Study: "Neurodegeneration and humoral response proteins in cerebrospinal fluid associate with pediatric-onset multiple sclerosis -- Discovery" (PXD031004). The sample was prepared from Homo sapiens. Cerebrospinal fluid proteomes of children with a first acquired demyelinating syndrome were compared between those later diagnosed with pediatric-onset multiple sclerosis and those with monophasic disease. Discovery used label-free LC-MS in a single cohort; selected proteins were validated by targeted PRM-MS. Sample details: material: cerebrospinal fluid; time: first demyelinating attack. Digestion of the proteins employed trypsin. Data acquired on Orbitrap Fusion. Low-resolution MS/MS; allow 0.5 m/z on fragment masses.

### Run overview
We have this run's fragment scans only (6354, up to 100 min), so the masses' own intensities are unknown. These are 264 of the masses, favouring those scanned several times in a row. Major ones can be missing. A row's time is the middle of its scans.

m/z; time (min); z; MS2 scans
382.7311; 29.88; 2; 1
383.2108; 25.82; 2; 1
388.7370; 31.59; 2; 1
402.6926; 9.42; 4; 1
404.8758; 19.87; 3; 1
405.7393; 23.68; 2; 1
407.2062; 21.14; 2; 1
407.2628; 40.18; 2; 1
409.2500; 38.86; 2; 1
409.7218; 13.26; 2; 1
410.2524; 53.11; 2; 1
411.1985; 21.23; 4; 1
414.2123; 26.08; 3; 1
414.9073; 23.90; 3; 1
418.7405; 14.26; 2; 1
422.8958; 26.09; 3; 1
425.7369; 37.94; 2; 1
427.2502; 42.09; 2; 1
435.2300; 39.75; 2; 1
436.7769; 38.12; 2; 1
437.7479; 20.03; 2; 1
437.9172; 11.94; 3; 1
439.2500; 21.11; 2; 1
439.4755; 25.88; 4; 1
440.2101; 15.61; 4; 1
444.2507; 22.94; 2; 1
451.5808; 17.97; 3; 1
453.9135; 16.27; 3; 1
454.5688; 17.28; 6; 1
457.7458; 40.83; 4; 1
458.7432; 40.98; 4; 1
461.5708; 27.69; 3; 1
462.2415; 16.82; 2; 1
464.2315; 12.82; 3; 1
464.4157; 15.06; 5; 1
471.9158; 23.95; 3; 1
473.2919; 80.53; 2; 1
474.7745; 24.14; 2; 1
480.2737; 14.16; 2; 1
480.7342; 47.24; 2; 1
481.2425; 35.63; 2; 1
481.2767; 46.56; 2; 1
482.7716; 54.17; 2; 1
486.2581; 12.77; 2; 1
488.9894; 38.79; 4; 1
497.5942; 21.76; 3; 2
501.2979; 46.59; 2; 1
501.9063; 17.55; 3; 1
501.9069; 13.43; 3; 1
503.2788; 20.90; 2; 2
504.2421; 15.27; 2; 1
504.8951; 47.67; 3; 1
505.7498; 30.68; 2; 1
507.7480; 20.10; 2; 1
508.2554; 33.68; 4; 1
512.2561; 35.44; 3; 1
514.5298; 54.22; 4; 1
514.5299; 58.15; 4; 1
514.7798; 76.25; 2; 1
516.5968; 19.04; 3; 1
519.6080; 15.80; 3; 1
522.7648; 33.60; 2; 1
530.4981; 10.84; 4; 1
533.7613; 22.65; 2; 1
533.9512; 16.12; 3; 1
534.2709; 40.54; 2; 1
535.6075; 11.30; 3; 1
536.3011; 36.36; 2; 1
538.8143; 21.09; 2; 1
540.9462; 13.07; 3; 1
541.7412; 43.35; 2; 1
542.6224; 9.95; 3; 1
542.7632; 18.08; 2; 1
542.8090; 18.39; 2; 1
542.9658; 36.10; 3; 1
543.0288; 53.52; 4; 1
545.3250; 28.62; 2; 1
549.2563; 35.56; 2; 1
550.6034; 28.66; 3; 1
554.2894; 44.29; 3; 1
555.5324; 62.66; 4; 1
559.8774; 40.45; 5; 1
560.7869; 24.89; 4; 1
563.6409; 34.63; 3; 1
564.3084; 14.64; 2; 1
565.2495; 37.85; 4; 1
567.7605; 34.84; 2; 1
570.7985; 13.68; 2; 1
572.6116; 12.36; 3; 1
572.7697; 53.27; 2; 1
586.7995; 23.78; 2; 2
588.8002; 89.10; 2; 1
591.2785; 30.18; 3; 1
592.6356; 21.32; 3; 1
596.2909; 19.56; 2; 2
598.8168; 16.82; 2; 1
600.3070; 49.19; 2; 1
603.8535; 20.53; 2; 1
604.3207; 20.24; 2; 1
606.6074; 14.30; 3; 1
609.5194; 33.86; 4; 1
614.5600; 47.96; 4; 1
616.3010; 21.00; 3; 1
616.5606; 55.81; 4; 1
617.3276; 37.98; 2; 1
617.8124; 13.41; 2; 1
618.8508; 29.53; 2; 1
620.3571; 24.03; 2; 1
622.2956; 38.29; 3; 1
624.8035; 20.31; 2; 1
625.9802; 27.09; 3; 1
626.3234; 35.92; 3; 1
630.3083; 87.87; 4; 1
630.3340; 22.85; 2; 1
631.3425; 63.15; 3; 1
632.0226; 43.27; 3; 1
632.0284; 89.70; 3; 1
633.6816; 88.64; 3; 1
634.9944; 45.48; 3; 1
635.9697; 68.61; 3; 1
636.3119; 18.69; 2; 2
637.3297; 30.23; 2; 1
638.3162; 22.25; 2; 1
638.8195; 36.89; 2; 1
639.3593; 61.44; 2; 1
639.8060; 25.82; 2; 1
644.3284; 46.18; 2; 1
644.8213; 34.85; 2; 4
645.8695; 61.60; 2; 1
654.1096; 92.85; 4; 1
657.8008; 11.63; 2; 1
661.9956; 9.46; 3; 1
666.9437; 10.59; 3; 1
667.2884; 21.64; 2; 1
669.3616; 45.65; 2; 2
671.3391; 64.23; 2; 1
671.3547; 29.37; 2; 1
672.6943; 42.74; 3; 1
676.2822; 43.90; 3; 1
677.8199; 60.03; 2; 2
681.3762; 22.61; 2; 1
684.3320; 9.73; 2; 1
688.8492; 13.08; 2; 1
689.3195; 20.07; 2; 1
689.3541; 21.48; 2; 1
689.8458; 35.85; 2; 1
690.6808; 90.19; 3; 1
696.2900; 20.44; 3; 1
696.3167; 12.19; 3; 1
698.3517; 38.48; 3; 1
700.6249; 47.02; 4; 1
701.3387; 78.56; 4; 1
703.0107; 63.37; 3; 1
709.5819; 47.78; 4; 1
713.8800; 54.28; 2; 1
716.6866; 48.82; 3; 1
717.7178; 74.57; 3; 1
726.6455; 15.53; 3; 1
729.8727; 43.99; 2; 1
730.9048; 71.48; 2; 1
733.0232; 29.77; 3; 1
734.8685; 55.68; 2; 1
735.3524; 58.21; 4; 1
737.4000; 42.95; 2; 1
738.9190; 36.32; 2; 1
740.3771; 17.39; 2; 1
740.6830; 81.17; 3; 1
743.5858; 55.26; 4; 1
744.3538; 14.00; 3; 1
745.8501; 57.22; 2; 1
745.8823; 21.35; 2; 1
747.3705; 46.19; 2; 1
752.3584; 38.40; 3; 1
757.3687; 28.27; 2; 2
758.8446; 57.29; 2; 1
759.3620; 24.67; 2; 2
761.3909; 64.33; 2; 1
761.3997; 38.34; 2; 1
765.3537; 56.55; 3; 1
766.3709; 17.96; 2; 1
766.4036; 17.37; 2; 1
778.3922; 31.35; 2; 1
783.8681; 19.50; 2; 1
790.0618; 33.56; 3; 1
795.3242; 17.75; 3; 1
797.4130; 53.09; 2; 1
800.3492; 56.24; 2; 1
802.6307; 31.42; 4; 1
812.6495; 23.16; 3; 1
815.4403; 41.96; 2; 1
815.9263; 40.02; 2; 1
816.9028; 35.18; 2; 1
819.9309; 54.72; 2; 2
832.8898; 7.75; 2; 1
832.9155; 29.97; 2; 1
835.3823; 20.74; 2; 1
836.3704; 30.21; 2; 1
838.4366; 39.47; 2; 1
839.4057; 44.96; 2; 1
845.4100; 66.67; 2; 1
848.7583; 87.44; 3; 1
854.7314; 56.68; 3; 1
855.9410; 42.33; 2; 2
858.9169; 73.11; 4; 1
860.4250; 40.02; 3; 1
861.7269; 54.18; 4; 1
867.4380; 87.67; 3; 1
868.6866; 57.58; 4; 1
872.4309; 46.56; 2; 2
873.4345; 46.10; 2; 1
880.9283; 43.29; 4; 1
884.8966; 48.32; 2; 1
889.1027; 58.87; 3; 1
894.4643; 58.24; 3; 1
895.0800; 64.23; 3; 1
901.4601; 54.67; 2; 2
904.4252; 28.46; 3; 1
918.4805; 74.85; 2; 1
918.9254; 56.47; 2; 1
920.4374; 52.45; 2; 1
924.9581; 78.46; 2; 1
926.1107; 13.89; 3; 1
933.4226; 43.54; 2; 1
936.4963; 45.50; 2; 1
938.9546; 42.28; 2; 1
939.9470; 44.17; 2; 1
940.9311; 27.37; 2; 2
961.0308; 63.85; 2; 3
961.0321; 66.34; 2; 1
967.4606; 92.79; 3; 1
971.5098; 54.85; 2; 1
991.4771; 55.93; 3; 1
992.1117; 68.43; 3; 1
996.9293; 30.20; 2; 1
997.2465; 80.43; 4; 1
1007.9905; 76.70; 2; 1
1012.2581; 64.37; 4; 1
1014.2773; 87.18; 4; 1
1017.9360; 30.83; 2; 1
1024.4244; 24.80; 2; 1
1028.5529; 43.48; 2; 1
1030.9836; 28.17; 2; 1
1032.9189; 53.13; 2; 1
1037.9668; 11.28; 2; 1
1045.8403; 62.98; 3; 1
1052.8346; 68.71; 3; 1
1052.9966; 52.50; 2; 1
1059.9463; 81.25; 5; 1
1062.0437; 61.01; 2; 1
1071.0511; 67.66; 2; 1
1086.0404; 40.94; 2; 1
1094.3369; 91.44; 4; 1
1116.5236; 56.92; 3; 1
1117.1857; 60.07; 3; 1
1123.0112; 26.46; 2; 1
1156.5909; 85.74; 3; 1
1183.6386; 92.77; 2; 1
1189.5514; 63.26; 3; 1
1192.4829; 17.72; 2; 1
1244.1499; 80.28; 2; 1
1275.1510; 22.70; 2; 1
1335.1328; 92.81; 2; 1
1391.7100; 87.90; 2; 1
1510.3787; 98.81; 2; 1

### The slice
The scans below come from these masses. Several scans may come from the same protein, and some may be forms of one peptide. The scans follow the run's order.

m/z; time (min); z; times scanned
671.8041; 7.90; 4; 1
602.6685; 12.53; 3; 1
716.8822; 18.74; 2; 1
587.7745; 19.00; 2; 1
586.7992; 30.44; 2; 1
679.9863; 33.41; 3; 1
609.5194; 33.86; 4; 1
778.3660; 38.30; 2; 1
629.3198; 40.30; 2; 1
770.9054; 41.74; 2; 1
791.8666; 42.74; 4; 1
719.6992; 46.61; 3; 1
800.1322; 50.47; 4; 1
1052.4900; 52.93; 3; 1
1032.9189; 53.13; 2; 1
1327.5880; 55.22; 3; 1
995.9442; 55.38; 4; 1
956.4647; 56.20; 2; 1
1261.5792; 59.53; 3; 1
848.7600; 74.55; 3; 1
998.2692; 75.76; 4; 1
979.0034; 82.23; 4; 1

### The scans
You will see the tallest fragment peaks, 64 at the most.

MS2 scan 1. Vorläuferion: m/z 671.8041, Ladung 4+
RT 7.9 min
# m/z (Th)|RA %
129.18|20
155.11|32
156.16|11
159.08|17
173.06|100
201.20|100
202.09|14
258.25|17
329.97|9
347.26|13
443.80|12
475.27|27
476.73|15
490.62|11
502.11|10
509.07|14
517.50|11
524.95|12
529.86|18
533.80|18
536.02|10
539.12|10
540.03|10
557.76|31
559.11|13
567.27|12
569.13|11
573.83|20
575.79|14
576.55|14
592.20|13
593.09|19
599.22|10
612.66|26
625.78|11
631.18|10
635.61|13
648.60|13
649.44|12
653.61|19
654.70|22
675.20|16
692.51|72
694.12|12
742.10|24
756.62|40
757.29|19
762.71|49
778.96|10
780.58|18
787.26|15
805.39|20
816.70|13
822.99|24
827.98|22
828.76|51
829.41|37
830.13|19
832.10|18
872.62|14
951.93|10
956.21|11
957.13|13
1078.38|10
Peak assignments: y3 +AEK (347.26), y4 +K (475.27), y12++ (692.51), y13++ +V (742.10), y15++ +TA (827.98), y19++ (1078.38), y21+++ +EE (805.39), b2 +AE (201.20), y1-H2O (129.18), y2-H2O (258.25), a2 (173.06)
Candidates:
1. AEAEENEKETAVSTEDDSHHKAEK [secure]

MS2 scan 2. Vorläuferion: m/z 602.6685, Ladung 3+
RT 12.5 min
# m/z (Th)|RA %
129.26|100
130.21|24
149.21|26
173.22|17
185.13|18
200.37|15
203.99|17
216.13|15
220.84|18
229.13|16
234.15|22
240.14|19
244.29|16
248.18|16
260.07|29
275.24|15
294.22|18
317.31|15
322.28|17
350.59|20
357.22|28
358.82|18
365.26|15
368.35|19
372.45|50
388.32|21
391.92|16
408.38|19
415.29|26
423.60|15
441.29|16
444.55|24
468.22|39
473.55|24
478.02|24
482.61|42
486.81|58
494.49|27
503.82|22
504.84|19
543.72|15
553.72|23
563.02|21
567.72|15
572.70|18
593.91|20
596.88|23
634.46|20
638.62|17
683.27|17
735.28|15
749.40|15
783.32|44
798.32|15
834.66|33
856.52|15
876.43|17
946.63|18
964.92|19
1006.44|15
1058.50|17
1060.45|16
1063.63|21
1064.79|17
Peak assignments: y2 +KK (275.24), y6 (634.46), y7 +T (735.28), y7++ (368.35), y8 +V (834.66), y14++ (783.32), b3 +KLD (357.22), b4 +H (494.49), b8++ (486.81), y1-H2O (129.26), y9++ or b13+++ (482.61), precursor-H2O+++ (596.88)
Candidates:
1. KLDHLHVEVTASNSKK [secure]

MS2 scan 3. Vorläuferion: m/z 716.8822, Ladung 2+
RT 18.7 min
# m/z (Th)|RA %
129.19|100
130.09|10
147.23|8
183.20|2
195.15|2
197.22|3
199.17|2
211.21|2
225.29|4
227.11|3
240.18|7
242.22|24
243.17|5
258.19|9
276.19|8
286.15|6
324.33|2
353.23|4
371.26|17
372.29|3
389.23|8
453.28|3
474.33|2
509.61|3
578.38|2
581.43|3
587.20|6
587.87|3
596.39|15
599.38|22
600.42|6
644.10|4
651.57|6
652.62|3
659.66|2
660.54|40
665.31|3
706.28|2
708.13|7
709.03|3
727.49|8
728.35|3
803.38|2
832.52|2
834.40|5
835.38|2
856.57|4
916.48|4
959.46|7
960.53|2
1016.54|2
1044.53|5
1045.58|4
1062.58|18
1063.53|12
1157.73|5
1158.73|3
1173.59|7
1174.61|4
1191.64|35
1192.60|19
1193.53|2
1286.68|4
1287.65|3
Peak assignments: y1 +K (147.23), y2 +E (276.19), y10 (1062.58), y11 +E (1191.64), y11++ (596.39), y12++ +Q (660.54), b2 +LQ (242.22), b3 +E (371.26), b11 (1157.73), b12 +E (1286.68), y1-H2O (129.19), y2-H2O (258.19), y10-H2O (1044.53), y11-H2O (1173.59), b2-NH3 (225.29), b3-H2O (353.23), a4 (474.33), b3 isotope (372.29), y10 isotope (1063.53), b11 isotope (1158.73), y11 isotope (1192.60), b12 isotope (1287.65)
Candidates:
1. LQEMAGKRSGVEK [probable]
2. QLTRREMEIEK [outside chance]

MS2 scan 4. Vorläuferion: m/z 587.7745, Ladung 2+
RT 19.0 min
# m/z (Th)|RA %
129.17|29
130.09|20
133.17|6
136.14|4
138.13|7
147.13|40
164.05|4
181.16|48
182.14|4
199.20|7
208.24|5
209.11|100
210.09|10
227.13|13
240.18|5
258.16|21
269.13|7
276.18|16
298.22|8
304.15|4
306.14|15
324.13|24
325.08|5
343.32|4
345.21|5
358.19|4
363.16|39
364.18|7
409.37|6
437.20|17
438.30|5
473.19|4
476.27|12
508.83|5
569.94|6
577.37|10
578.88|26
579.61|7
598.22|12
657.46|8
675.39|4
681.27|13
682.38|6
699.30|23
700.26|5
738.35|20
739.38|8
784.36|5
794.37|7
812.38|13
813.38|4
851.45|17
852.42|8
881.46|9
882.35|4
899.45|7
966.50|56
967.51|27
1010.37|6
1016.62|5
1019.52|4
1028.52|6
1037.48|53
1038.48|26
Peak assignments: nothing assigned
Candidates: unknown

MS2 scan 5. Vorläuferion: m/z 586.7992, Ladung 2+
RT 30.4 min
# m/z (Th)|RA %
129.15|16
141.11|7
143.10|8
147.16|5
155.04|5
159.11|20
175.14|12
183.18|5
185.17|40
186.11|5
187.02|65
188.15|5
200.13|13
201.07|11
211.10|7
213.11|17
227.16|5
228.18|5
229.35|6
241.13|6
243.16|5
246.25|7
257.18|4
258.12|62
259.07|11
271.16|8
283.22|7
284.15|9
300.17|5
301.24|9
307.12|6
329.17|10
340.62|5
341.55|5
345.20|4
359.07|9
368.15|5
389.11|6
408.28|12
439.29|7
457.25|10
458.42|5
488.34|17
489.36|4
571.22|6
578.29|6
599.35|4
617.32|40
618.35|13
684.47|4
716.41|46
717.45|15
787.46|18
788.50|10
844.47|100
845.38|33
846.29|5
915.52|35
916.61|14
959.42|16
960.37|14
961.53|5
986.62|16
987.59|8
Peak assignments: y1 +R (175.14), y3 +GP (329.17), y7 (684.47), y10 +SGS (915.52), y11 +A (986.62), b2 +WA (258.12), b3 +S (345.20), b9 (844.47), b2-NH3 (241.13), b9 isotope (845.38), y10 isotope (916.61), y11 isotope (987.59)
Candidates:
1. WASGSRGAAGPR [secure]

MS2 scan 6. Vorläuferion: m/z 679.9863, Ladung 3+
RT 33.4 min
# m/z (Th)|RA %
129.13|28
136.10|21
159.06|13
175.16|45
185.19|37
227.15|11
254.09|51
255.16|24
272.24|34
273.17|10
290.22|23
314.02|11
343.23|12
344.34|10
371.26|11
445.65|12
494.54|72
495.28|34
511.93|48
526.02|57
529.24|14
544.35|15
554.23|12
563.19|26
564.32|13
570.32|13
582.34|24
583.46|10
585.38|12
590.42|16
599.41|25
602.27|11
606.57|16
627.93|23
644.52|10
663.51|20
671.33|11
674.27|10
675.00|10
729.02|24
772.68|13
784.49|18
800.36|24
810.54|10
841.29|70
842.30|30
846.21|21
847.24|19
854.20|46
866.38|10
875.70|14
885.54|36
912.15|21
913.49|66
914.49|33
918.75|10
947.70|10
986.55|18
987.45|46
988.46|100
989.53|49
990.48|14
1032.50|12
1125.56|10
Peak assignments: y1 +R (175.16), y2 +D (290.22), y4 +YE (582.34), y7 +GSD (841.29), y8 +F (988.46), y9 +H (1125.56), y9++ (563.19), y15++ (912.15), y16++ +A (947.70), b8 (800.36), b9 +I (913.49), b10++ +H (526.02), b11++ +F (599.41), b12++ +G (627.93), b13++ +S (671.33), b14++ +D (729.02), b15++ +Y (810.54), b11-H2O++ or b6 (590.42), precursor-H2O+++ (674.27), immonium Y (136.10), y4 isotope (583.46), y7 isotope (842.30), b9 isotope (914.49), y8 isotope (989.53)
Candidates:
1. GSAMSRPIIHFGSDYEDR [secure]

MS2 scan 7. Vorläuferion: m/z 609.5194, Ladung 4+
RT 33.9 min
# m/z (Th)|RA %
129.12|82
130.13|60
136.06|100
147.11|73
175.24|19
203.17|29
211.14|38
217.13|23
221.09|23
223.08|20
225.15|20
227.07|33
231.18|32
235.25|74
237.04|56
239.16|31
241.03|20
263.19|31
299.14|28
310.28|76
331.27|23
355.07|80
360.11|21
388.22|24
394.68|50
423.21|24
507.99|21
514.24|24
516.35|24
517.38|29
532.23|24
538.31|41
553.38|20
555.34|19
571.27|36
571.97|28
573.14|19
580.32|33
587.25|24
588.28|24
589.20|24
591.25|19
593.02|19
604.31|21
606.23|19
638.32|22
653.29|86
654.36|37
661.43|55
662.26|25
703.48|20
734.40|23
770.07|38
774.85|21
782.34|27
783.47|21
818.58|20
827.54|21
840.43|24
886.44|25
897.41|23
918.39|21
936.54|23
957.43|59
Peak assignments: y1 +K (147.11), y2 +Y (310.28), y3 +I (423.21), y4 +D (538.31), y5 +D (653.29), y6 +E (782.34), y7 +D (897.41), b4 (532.23), b5++ +E (331.27), b7 +EQ (918.39), b9++ +KL (580.32), b12++ +YTD (770.07), b13++ +D (827.54), y1-H2O (129.12), b4-H2O (514.24), b13-H2O++ (818.58), immonium Y (136.06), y5 isotope (654.36)
Candidates:
1. ERMDEEQKLYTDDEDDIYK [secure]

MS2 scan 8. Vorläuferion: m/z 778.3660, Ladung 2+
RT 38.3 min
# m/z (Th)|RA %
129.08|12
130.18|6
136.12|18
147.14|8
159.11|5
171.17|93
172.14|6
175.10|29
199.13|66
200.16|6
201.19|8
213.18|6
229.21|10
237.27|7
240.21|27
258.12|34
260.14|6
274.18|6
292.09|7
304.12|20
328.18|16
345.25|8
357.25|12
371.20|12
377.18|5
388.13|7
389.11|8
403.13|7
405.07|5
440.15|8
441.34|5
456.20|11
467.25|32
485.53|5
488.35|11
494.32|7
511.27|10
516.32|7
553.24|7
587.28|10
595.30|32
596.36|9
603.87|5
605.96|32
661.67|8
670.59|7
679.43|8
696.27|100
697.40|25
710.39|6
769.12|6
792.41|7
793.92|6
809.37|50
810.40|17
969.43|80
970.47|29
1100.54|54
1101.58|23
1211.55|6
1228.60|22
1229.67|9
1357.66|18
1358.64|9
Peak assignments: y1 +R (175.10), y2 +E (304.12), y3 +Y (467.25), y4 +Q (595.30), y5 +T (696.27), y6 +I (809.37), y7 +C(+57.02) (969.43), y8 +M (1100.54), y9 +Q (1228.60), y10 +E (1357.66), b2 +VV (199.13), b3 +E (328.18), b4 +Q (456.20), b5 +M (587.28), y6-NH3 (792.41), y9-NH3 (1211.55), y9-H2O++ (605.96), a2 (171.17), immonium Y (136.12), y4 isotope (596.36), y5 isotope (697.40), y6 isotope (810.40), y7 isotope (970.47), y8 isotope (1101.58), y9 isotope (1229.67), y10 isotope (1358.64)
Candidates:
1. VVEQMC(+57.02)ITQYER [secure]

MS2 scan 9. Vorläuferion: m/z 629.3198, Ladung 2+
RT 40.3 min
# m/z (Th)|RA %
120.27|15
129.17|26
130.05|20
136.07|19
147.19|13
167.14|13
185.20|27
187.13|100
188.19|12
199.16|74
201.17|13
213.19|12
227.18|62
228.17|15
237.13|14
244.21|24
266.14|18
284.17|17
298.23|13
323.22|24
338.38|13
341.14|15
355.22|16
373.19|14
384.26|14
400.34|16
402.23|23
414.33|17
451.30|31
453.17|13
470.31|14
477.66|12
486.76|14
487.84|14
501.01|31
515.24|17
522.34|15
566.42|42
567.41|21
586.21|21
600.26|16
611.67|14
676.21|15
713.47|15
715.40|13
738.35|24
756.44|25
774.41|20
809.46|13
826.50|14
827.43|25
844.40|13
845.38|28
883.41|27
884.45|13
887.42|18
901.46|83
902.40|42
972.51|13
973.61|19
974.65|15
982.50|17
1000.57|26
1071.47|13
Peak assignments: y2 +AP (187.13), b2 +IL (227.18), b3 +A (298.23), b4 +G (355.22), b8 (715.40), b9 +E (844.40), b10 +G (901.46), b11 +V (1000.57), b12 +A (1071.47), b9-H2O (826.50), b10-H2O (883.41), b11-H2O (982.50), a2 (199.16), y5 or a5 (414.33), b10-H2O isotope (884.45), b10 isotope (902.40)
Candidates:
1. ILAGSADSEGVAAP [secure]

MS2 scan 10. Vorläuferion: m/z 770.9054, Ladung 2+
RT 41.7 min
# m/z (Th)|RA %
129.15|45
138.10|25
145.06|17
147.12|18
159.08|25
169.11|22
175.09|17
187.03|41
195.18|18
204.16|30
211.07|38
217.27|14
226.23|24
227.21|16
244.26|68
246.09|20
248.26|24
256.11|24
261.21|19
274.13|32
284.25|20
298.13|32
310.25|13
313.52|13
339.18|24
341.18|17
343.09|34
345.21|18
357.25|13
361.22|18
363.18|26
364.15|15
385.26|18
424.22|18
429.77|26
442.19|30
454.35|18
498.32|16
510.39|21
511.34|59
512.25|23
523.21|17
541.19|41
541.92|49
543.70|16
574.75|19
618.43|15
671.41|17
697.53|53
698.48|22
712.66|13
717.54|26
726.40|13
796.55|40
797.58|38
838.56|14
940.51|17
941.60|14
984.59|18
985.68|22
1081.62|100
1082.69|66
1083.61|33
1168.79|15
Peak assignments: y1 +K (147.12), y2 +P (244.26), y3 +L (357.25), y4 +P (454.35), y5 +G (511.34), y7 +SV (697.53), y8 +V (796.55), y10 +GM (984.59), y11 +P (1081.62), y11++ (541.19), y12 +S (1168.79), b2 +VS (187.03), y1-H2O (129.15), y2-H2O (226.23), y3-H2O (339.18), b2-H2O (169.11), b3-H2O (298.13), b5-H2O (442.19), a2 (159.08), a4 (345.21), y5 isotope (512.25), y7 isotope (698.48), y11 isotope (1082.69)
Candidates:
1. VSEGSPGMVSVGPLPK [secure]

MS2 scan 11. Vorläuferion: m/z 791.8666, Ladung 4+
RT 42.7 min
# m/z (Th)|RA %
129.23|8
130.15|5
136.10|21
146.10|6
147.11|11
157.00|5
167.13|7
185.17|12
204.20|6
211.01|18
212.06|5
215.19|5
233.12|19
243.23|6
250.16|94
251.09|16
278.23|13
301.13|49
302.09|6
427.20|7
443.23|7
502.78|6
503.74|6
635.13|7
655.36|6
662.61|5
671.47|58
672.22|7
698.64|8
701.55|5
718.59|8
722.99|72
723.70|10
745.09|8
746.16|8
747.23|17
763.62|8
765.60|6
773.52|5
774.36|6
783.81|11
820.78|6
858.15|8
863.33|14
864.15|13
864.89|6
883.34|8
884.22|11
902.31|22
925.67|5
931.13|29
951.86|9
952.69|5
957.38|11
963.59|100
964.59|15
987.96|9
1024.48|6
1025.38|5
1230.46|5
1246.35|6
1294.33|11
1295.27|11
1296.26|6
Peak assignments: y1 +K (147.11), y2 +G (204.20), y3 +P (301.13), y8++ (443.23), y11 +SEE (1230.46), y14++ +GEE (773.52), y16++ +GY (883.34), y17++ +H (951.86), y17+++ (635.13), y25+++ (931.13), y26+++ +P (963.59), b2 +NY (278.23), y1-H2O (129.23), a2 (250.16), y13++ or y20+++ (745.09), immonium Y (136.10)
Candidates:
1. NYPSLELDKMAHGYGEESEEERGLEPGK [secure]

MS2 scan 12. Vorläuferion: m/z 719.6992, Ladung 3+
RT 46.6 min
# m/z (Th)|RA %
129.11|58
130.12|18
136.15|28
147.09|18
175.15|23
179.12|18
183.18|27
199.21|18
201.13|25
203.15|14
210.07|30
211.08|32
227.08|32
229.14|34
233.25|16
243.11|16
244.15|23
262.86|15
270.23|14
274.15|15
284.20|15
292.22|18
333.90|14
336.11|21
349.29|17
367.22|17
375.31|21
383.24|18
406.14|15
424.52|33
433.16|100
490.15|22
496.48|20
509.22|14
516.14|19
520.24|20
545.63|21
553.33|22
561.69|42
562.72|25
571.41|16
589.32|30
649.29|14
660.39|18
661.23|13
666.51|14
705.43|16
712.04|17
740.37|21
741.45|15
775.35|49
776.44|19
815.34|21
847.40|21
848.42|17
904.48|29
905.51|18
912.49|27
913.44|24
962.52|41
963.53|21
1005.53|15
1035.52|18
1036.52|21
Peak assignments: y1 +R (175.15), y3 +AE (375.31), y4 +D (490.15), y5 +V (589.32), y6 +A (660.39), y7 +D (775.35), y8 +E (904.48), y9 +T (1005.53), b2 +IL (227.08), b7-H2O (705.43), a2 (199.21), y7 isotope (776.44), y8 isotope (905.51)
Candidates:
1. ILLQGTPVAQMTEDAVDAER [probable]
2. FKKC(+57.02)IAVGMAM(+15.99)DLVLDDSK [outside chance]

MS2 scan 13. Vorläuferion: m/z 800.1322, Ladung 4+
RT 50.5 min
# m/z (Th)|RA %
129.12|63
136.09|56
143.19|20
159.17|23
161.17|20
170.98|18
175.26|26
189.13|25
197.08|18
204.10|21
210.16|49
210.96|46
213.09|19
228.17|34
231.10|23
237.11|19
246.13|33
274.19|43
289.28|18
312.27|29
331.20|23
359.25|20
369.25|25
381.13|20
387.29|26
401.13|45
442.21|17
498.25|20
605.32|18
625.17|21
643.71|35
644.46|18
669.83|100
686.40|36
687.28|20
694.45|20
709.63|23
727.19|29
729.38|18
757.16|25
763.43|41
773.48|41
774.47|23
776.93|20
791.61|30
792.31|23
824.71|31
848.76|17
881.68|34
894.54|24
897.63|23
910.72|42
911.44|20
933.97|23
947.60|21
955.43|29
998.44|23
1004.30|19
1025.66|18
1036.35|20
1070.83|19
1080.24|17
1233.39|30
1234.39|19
Peak assignments: y1 +R (175.26), y2 +H (312.27), y3 +W (498.25), y5 +GM (686.40), y6 +S (773.48), y6++ (387.29), y13++ (776.93), y16++ +NLE (955.43), y19+++ +NMD (757.16), y21++ +PV (1233.39), b2 +TS (189.13), b3 +G (246.13), b4 +I (359.25), b6 +FV (605.32), b3-H2O (228.17), b10-H2O (1025.66), a2 (161.17), immonium Y (136.09), immonium W (159.17), y5 isotope (687.28), y6 isotope (774.47)
Candidates:
1. TSGIFVKPVNMDNLEKETNSGYSGMWHR [secure]

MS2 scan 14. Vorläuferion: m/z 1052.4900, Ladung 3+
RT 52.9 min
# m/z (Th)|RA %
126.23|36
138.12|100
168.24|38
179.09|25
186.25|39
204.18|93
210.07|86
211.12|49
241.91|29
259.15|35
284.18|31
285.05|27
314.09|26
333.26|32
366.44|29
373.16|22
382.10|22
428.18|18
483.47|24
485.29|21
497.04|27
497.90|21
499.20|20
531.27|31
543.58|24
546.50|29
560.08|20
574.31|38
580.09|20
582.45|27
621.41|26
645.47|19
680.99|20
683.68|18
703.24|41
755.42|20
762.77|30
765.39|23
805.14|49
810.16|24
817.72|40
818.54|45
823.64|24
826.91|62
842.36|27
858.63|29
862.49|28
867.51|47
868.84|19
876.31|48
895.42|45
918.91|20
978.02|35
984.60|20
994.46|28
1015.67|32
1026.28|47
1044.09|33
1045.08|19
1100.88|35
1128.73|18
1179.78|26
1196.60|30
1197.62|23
Peak assignments: y2 +WK (333.26), y10 (1128.73), y11++ +I (621.41), b4 (531.27), b6 +PH (765.39), b10++ (582.45), b15++ (826.91), b16++ +V (876.31), b20++ (1100.88), b3-H2O (382.10), b16-H2O++ or y7-H2O (867.51)
Candidates:
1. HFDMPHDIVASEDGTVYIGDAHTNTVWK [probable]

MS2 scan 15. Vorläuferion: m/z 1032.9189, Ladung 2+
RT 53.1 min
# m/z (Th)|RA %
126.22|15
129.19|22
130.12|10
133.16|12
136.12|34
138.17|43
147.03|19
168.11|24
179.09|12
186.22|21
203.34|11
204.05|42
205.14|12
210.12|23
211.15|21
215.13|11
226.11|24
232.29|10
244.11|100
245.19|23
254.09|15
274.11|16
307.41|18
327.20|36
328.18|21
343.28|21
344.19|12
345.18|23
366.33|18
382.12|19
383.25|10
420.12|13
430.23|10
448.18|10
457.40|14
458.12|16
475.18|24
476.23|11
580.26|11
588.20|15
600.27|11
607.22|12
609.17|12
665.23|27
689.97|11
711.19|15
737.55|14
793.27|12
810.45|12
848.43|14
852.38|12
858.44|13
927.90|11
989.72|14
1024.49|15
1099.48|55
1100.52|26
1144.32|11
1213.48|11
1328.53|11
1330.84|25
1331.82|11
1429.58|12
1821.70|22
Peak assignments: y1 +K (147.03), y3 +IC(+57.02) (420.12), y4 +C(+57.02) (580.26), y5 +M (711.19), y6 +F (858.44), y9 +PGS (1099.48), y15 (1821.70), b2 +EN (244.11), b3 +T (345.18), y1-H2O (129.19), b2-H2O (226.11), b3-H2O (327.20), b4-NH3 (475.18), b7-NH3 (848.43), y9 isotope (1100.52)
Candidates:
1. ENTM(+15.99)C(+57.02)VNTPGSFMC(+57.02)IC(+57.02)K [uncertain]
2. ENTMC(+57.02)VNTP(+15.99)GSFMC(+57.02)IC(+57.02)K [outside chance]
3. ENTMC(+57.02)VNTPGSFM(+15.99)C(+57.02)IC(+57.02)K [outside chance]

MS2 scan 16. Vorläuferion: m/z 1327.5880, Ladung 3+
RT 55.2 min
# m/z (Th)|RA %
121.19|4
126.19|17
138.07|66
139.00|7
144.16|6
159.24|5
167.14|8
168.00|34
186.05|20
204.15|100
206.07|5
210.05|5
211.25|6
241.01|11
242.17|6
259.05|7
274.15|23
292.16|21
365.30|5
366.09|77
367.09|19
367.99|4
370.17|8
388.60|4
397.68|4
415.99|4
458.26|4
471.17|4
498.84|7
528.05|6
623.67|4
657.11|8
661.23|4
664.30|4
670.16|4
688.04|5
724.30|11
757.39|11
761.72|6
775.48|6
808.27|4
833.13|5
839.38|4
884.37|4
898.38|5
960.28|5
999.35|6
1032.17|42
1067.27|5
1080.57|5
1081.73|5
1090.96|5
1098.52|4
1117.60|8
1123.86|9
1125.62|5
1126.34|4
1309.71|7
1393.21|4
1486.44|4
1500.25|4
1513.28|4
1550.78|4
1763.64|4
Peak assignments: y6 (664.30), y8 +PH (898.38), y10 +LN (1125.62), y14++ (761.72), y19++ (1032.17), b2 +EE (259.05), y2-H2O (292.16), b3-H2O (370.17), b6-H2O (757.39), b18-H2O++ (999.35), b2-H2O or y4++ (241.01)
Candidates:
1. EEEEEEEEEAEAGEEAVPEEEGPTVVLNPHPSLGYK [probable]

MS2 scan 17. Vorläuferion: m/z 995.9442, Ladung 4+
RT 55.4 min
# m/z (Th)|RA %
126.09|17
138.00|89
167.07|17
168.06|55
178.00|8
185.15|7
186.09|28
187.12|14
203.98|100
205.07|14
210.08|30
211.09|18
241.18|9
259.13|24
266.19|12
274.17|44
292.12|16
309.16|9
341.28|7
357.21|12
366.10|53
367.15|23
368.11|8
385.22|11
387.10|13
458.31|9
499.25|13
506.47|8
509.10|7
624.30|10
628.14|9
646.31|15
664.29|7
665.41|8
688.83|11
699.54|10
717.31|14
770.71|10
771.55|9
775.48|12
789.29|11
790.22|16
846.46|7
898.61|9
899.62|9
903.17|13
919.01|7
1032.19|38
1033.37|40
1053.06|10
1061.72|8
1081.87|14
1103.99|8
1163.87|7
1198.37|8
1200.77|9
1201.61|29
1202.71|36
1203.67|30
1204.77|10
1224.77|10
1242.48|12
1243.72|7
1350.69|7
The same neutral mass as scan 16, at another charge and at about the same time. Recurring here: scan 16's b2, y6, y8 and y19++.
Peak assignments: y6 (664.29), y8 +PH (898.61), y11 +VLN (1224.77), y15++ (790.22), y17++ +EE (919.01), y19++ +PE (1032.19), y20++ +V (1081.87), b2 +EE (259.13), b5 +EEE (646.31), b6 +E (775.48), b8 +EE (1033.37), y2-H2O (292.12), b4-H2O (499.25), b5-H2O (628.14)
Candidates:
1. EEEEEEEEEAEAGEEAVPEEEGPTVVLNPHPSLGYK [probable]

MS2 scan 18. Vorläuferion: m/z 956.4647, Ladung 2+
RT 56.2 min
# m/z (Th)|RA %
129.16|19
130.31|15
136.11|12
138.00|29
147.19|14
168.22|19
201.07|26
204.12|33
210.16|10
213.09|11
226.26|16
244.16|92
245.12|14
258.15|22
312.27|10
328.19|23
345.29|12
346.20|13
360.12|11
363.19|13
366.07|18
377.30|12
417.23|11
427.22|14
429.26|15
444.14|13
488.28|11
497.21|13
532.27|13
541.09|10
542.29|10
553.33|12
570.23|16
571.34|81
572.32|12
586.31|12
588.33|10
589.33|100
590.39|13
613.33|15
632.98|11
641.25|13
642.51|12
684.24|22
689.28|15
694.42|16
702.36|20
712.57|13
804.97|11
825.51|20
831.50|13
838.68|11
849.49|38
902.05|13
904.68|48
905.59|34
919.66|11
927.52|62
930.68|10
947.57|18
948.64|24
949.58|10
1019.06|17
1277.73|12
Peak assignments: y6 (694.42), y7 +H (831.50), b6 (571.34), b7 +L (684.24), y4-H2O (488.28), y5-H2O (589.33), b3-H2O (312.27), b6-H2O (553.33), a5 (444.14), precursor-H2O++ (947.57), b6 isotope (572.32), y5-H2O isotope (590.39)
Candidates:
1. EEAAAVLPQTAHSTSPM(+15.99)R [outside chance]

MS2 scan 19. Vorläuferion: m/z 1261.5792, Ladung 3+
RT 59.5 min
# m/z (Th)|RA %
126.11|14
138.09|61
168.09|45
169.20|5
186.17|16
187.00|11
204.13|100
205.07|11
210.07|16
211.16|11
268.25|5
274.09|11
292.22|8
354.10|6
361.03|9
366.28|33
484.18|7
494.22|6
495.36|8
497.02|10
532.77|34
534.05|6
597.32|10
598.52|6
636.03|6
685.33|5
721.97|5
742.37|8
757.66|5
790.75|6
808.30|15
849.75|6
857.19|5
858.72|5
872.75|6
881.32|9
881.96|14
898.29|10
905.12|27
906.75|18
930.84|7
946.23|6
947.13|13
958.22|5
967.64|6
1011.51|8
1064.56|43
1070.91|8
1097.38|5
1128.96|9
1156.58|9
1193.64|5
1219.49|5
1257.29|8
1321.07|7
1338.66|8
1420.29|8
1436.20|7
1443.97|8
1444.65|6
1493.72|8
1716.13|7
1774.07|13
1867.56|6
Peak assignments: y7 (685.33), y8 +G (742.37), y11 +PGA (967.64), y12 +P (1064.56), y12++ (532.77), y13 +E (1193.64), y13++ (597.32), y19++ (906.75), y21++ +PL (1011.51), y23++ +GN (1097.38), y25++ +ED (1219.49), y30++ (1493.72), b16++ (881.32), y29-H2O++ (1420.29), a3 (274.09)
Candidates:
1. FPGIRPEEEAYGEDGNPLPDFDGSEPPGAGSPASAPR [probable]

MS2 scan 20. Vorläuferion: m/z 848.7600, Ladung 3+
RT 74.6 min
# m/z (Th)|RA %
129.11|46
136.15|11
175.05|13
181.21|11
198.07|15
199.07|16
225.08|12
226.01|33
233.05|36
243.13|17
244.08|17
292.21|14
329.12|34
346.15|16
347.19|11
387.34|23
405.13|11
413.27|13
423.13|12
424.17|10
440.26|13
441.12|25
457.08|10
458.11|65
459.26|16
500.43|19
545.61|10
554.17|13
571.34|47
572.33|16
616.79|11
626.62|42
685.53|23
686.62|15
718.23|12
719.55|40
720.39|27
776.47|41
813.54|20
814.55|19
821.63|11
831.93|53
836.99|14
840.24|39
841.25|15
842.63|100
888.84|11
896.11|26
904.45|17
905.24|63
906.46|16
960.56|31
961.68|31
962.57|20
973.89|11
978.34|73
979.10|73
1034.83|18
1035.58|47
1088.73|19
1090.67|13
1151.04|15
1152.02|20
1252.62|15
Peak assignments: y7++ (413.27), y13++ (719.55), y14++ +L (776.47), y21++ (1152.02), b2 +EL (243.13), y1-H2O (129.11), y3-NH3 (346.15), y8-H2O (904.45), b2-H2O (225.08)
Candidates:
1. ELGEHGKEILLSNSDPHDIPESK [probable]

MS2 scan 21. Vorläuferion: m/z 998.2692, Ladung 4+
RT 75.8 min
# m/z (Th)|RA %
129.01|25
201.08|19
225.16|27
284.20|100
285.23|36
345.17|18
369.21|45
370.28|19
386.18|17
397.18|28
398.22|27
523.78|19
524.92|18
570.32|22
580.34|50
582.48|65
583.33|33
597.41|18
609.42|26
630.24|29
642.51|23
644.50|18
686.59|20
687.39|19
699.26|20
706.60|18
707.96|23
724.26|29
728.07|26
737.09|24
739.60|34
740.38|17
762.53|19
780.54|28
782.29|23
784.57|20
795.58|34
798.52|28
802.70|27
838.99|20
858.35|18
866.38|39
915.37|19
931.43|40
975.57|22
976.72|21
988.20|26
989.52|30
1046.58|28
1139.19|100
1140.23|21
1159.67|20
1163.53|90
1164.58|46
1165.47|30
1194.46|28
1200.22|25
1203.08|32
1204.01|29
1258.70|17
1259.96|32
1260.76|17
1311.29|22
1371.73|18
Peak assignments: y6 (739.60), y8 +HI (989.52), y16++ (931.43), y17++ +L (988.20), y21++ (1203.08), y21+++ (802.70), y22++ +L (1259.96), b6 (597.41), b10 (1046.58), b10++ (523.78), b11 +L (1159.67), b12 +V (1258.70), b12++ (630.24), b13++ +L (686.59), b14++ +T (737.09), b16++ +LE (858.35), a2 (129.01), b11++ or b6-NH3 (580.34), b13 or b26++ (1371.73)
Candidates:
1. GVQIQAHPSQLVLTLEGEDLGELDKAMQHISYLNSR [secure]

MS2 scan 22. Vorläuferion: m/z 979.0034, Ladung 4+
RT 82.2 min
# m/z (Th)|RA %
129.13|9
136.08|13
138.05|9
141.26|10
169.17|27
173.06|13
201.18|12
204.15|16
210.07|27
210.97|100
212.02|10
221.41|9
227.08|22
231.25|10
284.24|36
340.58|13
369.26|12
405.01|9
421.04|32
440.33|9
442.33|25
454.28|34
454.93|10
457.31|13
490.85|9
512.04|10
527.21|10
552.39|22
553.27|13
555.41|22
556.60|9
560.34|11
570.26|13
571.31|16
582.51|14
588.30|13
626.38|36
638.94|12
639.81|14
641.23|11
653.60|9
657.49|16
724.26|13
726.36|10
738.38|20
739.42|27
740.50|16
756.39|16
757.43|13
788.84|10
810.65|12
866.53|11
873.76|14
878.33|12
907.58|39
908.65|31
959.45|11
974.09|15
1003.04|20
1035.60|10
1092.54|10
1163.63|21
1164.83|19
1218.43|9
Peak assignments: y4 (442.33), y5 +L (555.41), y6 +A (626.38), y7 +L (739.42), y8 +A (810.65), y9 +P (907.58), y9++ (454.28), y11 +NA (1092.54), y23++ (1218.43), b2 +TV (201.18), immonium Y (136.08), y5 isotope (556.60), y7 isotope (740.50)
Candidates:
1. TVGSEVQDSHSTSYPSLLSHLTSMYLNAPALALPVAR [probable]

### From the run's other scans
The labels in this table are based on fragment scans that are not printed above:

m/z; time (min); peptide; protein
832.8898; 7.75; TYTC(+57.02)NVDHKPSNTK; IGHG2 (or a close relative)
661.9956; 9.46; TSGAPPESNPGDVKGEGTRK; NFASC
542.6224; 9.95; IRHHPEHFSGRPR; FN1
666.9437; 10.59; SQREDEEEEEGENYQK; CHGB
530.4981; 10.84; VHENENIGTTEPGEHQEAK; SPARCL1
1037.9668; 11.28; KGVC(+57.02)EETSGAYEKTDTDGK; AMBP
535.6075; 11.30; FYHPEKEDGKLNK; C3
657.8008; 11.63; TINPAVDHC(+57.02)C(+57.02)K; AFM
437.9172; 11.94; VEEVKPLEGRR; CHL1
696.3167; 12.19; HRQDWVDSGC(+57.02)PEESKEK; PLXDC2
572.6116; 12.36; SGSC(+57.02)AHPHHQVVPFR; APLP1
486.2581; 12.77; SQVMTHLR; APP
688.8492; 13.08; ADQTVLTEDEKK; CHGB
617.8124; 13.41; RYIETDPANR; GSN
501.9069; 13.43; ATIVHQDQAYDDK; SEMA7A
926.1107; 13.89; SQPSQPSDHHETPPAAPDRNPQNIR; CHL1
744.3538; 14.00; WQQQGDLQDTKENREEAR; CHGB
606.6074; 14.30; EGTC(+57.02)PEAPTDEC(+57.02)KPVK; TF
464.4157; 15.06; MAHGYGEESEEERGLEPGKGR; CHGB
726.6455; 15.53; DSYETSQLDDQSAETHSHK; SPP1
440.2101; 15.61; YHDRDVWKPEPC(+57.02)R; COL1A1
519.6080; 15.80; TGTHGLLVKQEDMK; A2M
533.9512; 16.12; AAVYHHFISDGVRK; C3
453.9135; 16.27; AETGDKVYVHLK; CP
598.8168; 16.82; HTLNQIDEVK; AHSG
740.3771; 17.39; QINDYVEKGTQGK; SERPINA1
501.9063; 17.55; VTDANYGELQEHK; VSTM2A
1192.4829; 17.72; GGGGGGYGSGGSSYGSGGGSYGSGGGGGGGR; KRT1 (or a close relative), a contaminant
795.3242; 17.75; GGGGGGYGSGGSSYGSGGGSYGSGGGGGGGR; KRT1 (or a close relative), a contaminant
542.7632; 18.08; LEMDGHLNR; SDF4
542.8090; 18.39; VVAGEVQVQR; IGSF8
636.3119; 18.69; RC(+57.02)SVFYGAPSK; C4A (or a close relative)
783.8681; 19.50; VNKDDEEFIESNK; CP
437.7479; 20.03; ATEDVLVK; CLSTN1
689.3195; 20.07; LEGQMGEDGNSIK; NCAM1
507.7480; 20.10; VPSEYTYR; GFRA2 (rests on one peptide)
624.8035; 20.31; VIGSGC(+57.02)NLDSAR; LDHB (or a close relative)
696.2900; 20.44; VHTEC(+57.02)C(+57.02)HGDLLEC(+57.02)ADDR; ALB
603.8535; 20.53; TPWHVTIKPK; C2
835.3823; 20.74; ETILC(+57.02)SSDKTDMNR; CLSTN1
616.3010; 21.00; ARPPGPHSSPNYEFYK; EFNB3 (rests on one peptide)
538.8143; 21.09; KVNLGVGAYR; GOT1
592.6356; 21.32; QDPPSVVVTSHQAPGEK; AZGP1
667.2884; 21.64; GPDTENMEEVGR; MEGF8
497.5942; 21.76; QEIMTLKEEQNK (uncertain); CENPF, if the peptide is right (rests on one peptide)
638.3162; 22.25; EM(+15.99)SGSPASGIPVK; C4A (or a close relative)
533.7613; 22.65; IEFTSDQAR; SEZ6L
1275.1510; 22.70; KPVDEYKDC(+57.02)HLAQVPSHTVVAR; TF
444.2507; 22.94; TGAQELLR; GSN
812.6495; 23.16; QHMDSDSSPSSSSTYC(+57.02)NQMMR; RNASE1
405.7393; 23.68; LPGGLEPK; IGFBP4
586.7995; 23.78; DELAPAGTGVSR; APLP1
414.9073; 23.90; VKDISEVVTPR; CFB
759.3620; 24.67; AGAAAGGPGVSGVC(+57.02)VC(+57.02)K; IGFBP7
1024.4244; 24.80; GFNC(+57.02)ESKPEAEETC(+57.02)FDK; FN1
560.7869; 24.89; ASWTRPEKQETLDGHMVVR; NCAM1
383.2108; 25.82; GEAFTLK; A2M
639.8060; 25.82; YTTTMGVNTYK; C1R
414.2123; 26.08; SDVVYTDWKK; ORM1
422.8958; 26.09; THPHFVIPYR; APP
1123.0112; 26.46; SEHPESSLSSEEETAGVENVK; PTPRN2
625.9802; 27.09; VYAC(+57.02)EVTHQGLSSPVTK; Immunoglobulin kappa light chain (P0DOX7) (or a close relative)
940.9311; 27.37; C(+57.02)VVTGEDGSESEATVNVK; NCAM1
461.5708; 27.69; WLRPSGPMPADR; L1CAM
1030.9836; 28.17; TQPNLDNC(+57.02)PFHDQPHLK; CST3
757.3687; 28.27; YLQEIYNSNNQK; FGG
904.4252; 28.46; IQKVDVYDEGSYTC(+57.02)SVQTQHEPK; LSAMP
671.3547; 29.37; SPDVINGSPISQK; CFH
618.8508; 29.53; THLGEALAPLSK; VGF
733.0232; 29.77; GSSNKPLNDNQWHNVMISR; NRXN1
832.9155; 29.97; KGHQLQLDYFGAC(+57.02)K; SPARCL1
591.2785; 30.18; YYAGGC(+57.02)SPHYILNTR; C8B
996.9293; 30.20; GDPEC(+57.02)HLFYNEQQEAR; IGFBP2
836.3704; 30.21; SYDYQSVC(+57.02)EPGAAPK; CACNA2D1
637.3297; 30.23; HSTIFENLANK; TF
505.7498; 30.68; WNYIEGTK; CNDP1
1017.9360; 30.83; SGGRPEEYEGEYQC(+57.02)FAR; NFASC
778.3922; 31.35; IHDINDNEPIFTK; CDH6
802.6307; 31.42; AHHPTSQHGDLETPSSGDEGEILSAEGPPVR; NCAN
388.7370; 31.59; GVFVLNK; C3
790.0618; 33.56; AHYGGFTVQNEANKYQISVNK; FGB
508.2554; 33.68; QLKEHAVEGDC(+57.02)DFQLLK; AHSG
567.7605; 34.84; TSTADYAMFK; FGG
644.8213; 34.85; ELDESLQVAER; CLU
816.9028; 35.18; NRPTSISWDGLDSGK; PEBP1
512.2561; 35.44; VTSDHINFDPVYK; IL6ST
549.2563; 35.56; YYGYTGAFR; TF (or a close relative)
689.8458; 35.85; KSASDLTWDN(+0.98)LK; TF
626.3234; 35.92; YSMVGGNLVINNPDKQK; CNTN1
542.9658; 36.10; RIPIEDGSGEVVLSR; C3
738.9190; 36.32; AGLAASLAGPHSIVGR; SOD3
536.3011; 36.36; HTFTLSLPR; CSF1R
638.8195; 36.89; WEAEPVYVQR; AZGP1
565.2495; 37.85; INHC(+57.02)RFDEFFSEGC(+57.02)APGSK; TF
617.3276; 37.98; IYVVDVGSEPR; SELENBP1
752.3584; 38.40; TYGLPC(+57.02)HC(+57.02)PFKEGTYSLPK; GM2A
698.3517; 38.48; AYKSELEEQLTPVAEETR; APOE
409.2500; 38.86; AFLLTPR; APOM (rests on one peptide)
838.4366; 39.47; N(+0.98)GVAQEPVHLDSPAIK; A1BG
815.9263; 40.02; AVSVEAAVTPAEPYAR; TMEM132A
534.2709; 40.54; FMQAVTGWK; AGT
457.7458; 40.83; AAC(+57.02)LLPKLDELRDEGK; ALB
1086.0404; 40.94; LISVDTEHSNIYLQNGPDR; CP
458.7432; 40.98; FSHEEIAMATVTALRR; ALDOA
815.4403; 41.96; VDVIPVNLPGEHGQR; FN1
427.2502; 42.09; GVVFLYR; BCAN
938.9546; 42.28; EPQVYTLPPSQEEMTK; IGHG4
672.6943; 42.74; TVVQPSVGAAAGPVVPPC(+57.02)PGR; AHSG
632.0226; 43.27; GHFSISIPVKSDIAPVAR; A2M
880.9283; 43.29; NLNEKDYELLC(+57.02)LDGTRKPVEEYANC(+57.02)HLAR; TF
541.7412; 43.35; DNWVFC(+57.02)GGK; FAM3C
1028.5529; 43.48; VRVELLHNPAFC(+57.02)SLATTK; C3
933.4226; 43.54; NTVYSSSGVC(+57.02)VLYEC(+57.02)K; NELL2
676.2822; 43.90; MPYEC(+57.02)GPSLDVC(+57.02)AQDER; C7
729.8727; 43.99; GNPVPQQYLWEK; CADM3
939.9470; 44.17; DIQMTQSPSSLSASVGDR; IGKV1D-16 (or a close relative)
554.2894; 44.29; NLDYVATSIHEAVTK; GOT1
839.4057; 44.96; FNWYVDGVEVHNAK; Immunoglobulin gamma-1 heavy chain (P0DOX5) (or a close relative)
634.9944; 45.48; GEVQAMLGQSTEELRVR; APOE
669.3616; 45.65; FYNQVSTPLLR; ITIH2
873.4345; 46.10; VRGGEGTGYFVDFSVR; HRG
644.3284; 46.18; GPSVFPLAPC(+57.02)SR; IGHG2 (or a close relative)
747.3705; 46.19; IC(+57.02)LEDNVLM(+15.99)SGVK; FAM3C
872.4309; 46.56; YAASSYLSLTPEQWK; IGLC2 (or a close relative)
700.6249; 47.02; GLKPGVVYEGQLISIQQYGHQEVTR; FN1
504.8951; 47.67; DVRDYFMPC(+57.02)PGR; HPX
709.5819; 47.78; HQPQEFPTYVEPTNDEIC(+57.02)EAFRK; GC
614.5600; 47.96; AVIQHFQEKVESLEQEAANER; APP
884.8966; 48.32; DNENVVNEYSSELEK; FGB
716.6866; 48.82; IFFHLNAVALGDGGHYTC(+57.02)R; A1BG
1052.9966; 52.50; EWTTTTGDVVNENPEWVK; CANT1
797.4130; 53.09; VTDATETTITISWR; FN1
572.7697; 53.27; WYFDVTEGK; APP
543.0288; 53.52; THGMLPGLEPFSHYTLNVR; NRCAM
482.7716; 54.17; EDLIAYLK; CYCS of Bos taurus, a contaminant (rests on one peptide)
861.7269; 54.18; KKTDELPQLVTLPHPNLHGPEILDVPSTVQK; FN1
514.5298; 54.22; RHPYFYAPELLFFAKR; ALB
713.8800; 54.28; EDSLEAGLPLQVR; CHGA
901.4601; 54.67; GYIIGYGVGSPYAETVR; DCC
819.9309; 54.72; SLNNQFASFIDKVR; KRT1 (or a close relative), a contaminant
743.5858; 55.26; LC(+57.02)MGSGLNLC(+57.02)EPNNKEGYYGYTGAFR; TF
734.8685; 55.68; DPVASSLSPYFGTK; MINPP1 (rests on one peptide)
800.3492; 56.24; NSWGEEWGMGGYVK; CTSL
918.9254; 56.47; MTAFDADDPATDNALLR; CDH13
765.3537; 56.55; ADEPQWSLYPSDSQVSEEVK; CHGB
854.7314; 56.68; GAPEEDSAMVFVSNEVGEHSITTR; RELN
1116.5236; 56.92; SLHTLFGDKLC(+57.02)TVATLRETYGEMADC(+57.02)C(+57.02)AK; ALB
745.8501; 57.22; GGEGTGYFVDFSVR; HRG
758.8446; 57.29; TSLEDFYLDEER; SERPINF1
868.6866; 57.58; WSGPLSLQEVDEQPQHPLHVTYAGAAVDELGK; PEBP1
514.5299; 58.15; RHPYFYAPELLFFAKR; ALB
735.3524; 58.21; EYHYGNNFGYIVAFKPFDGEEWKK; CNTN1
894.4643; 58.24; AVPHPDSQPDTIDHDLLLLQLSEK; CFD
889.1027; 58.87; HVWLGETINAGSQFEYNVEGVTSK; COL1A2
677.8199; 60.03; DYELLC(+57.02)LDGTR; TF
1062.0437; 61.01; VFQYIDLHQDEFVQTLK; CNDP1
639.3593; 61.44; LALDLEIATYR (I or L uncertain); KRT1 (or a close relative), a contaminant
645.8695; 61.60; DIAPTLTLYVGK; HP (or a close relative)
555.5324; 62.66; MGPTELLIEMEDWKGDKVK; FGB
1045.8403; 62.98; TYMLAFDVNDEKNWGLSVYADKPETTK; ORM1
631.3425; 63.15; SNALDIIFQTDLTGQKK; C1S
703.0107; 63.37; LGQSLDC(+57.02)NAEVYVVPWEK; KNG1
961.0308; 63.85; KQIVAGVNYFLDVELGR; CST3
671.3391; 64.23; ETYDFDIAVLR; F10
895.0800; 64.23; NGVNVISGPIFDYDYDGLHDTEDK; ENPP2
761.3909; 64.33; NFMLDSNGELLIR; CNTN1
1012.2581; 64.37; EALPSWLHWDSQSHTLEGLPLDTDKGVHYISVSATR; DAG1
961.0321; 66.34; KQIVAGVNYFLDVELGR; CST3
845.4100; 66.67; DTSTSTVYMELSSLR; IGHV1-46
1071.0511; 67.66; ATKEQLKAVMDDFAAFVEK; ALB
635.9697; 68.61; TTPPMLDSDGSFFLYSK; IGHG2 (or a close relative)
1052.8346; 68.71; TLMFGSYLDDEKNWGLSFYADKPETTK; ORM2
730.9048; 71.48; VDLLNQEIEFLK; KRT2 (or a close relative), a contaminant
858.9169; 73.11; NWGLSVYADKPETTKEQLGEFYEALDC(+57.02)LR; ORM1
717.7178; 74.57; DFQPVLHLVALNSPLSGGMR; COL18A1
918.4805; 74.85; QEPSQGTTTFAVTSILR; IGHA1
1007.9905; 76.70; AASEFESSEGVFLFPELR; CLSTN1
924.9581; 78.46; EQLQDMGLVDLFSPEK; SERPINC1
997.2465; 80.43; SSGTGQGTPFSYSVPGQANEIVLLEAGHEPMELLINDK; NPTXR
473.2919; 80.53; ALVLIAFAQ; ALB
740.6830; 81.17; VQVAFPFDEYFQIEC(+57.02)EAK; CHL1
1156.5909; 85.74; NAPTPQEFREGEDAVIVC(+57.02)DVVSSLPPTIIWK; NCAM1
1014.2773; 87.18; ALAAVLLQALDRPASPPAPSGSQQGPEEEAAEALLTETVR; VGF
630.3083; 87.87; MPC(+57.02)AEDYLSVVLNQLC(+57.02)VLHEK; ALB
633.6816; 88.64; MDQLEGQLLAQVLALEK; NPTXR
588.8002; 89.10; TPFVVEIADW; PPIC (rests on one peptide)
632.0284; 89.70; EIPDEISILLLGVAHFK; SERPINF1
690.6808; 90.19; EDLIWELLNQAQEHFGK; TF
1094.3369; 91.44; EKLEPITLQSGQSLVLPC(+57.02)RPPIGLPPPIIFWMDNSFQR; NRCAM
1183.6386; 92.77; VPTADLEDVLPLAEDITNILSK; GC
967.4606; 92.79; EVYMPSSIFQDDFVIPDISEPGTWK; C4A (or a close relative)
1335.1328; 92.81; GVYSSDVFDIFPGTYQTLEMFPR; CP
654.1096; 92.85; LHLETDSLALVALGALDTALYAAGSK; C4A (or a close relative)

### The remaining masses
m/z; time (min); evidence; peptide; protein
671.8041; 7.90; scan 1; AEAEENEKETAVSTEDDSHHKAEK; SPARCL1
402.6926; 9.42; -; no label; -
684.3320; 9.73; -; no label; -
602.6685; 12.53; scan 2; KLDHLHVEVTASNSKK; ITIH5
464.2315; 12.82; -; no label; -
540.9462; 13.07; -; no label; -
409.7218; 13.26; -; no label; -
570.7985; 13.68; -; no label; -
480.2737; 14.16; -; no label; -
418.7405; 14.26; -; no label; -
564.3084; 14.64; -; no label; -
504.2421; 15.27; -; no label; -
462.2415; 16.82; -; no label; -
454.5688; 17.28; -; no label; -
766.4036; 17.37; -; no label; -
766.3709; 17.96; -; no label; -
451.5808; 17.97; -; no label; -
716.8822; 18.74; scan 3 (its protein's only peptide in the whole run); LQEMAGKRSGVEK; EVPL (rests on one peptide)
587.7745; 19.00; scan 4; no label; -
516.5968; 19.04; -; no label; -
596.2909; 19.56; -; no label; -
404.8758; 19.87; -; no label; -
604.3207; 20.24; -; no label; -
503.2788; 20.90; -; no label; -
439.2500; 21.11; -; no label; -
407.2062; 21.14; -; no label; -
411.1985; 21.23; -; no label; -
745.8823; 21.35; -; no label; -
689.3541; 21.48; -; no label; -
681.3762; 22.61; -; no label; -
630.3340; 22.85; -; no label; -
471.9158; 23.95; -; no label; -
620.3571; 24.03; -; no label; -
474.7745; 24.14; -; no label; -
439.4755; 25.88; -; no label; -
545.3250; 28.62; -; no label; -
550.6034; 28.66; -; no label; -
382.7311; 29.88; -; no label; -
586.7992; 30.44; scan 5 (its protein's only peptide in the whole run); WASGSRGAAGPR; THSD7A (rests on one peptide)
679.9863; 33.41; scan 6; GSAMSRPIIHFGSDYEDR; PRNP
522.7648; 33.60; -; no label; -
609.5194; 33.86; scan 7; ERMDEEQKLYTDDEDDIYK; SCG2
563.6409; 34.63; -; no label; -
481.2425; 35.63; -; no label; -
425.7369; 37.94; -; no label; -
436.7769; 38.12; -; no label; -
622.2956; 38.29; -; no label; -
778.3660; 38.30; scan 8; VVEQMC(+57.02)ITQYER; PRNP
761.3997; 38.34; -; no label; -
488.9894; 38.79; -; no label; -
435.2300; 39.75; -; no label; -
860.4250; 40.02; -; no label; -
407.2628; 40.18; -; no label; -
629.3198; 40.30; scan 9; ILAGSADSEGVAAP; PCSK1N
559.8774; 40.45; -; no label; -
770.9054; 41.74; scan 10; VSEGSPGMVSVGPLPK; PTPRN
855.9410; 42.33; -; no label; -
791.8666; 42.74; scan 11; NYPSLELDKMAHGYGEESEEERGLEPGK; CHGB
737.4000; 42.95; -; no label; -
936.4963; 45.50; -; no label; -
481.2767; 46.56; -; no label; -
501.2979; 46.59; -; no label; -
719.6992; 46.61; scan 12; ILLQGTPVAQMTEDAVDAER; C3
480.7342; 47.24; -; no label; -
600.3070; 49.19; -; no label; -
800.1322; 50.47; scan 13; TSGIFVKPVNMDNLEKETNSGYSGMWHR; EXTL2
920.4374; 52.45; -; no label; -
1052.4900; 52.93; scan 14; HFDMPHDIVASEDGTVYIGDAHTNTVWK; PAM
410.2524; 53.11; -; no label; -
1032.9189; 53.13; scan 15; ENTM(+15.99)C(+57.02)VNTPGSFMC(+57.02)IC(+57.02)K (site uncertain); NELL2
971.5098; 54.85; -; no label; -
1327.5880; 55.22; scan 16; EEEEEEEEEAEAGEEAVPEEEGPTVVLNPHPSLGYK; CHGA
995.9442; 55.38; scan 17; EEEEEEEEEAEAGEEAVPEEEGPTVVLNPHPSLGYK; CHGA
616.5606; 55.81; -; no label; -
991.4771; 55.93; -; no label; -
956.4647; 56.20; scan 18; EEAAAVLPQTAHSTSPM(+15.99)R (only a guess); PTPRN, if the peptide is right
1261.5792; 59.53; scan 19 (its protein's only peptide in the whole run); FPGIRPEEEAYGEDGNPLPDFDGSEPPGAGSPASAPR; ADCYAP1 (rests on one peptide)
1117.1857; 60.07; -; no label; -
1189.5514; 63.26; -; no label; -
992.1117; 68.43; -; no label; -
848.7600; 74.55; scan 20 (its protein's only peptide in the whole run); ELGEHGKEILLSNSDPHDIPESK; AKAP9 (rests on one peptide)
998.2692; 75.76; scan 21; GVQIQAHPSQLVLTLEGEDLGELDKAMQHISYLNSR; CLSTN1
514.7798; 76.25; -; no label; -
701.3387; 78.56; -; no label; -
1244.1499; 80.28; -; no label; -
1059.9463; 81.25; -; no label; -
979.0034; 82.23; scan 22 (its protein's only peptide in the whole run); TVGSEVQDSHSTSYPSLLSHLTSMYLNAPALALPVAR; MAN2A2 (rests on one peptide)
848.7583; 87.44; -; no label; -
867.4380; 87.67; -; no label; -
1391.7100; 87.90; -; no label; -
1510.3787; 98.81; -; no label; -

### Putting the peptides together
- Scans 6 and 8: 2 peptides of Major prion protein (PRNP, P04156). These scans cover residues 131-148 and 209-220 of its 253 residues.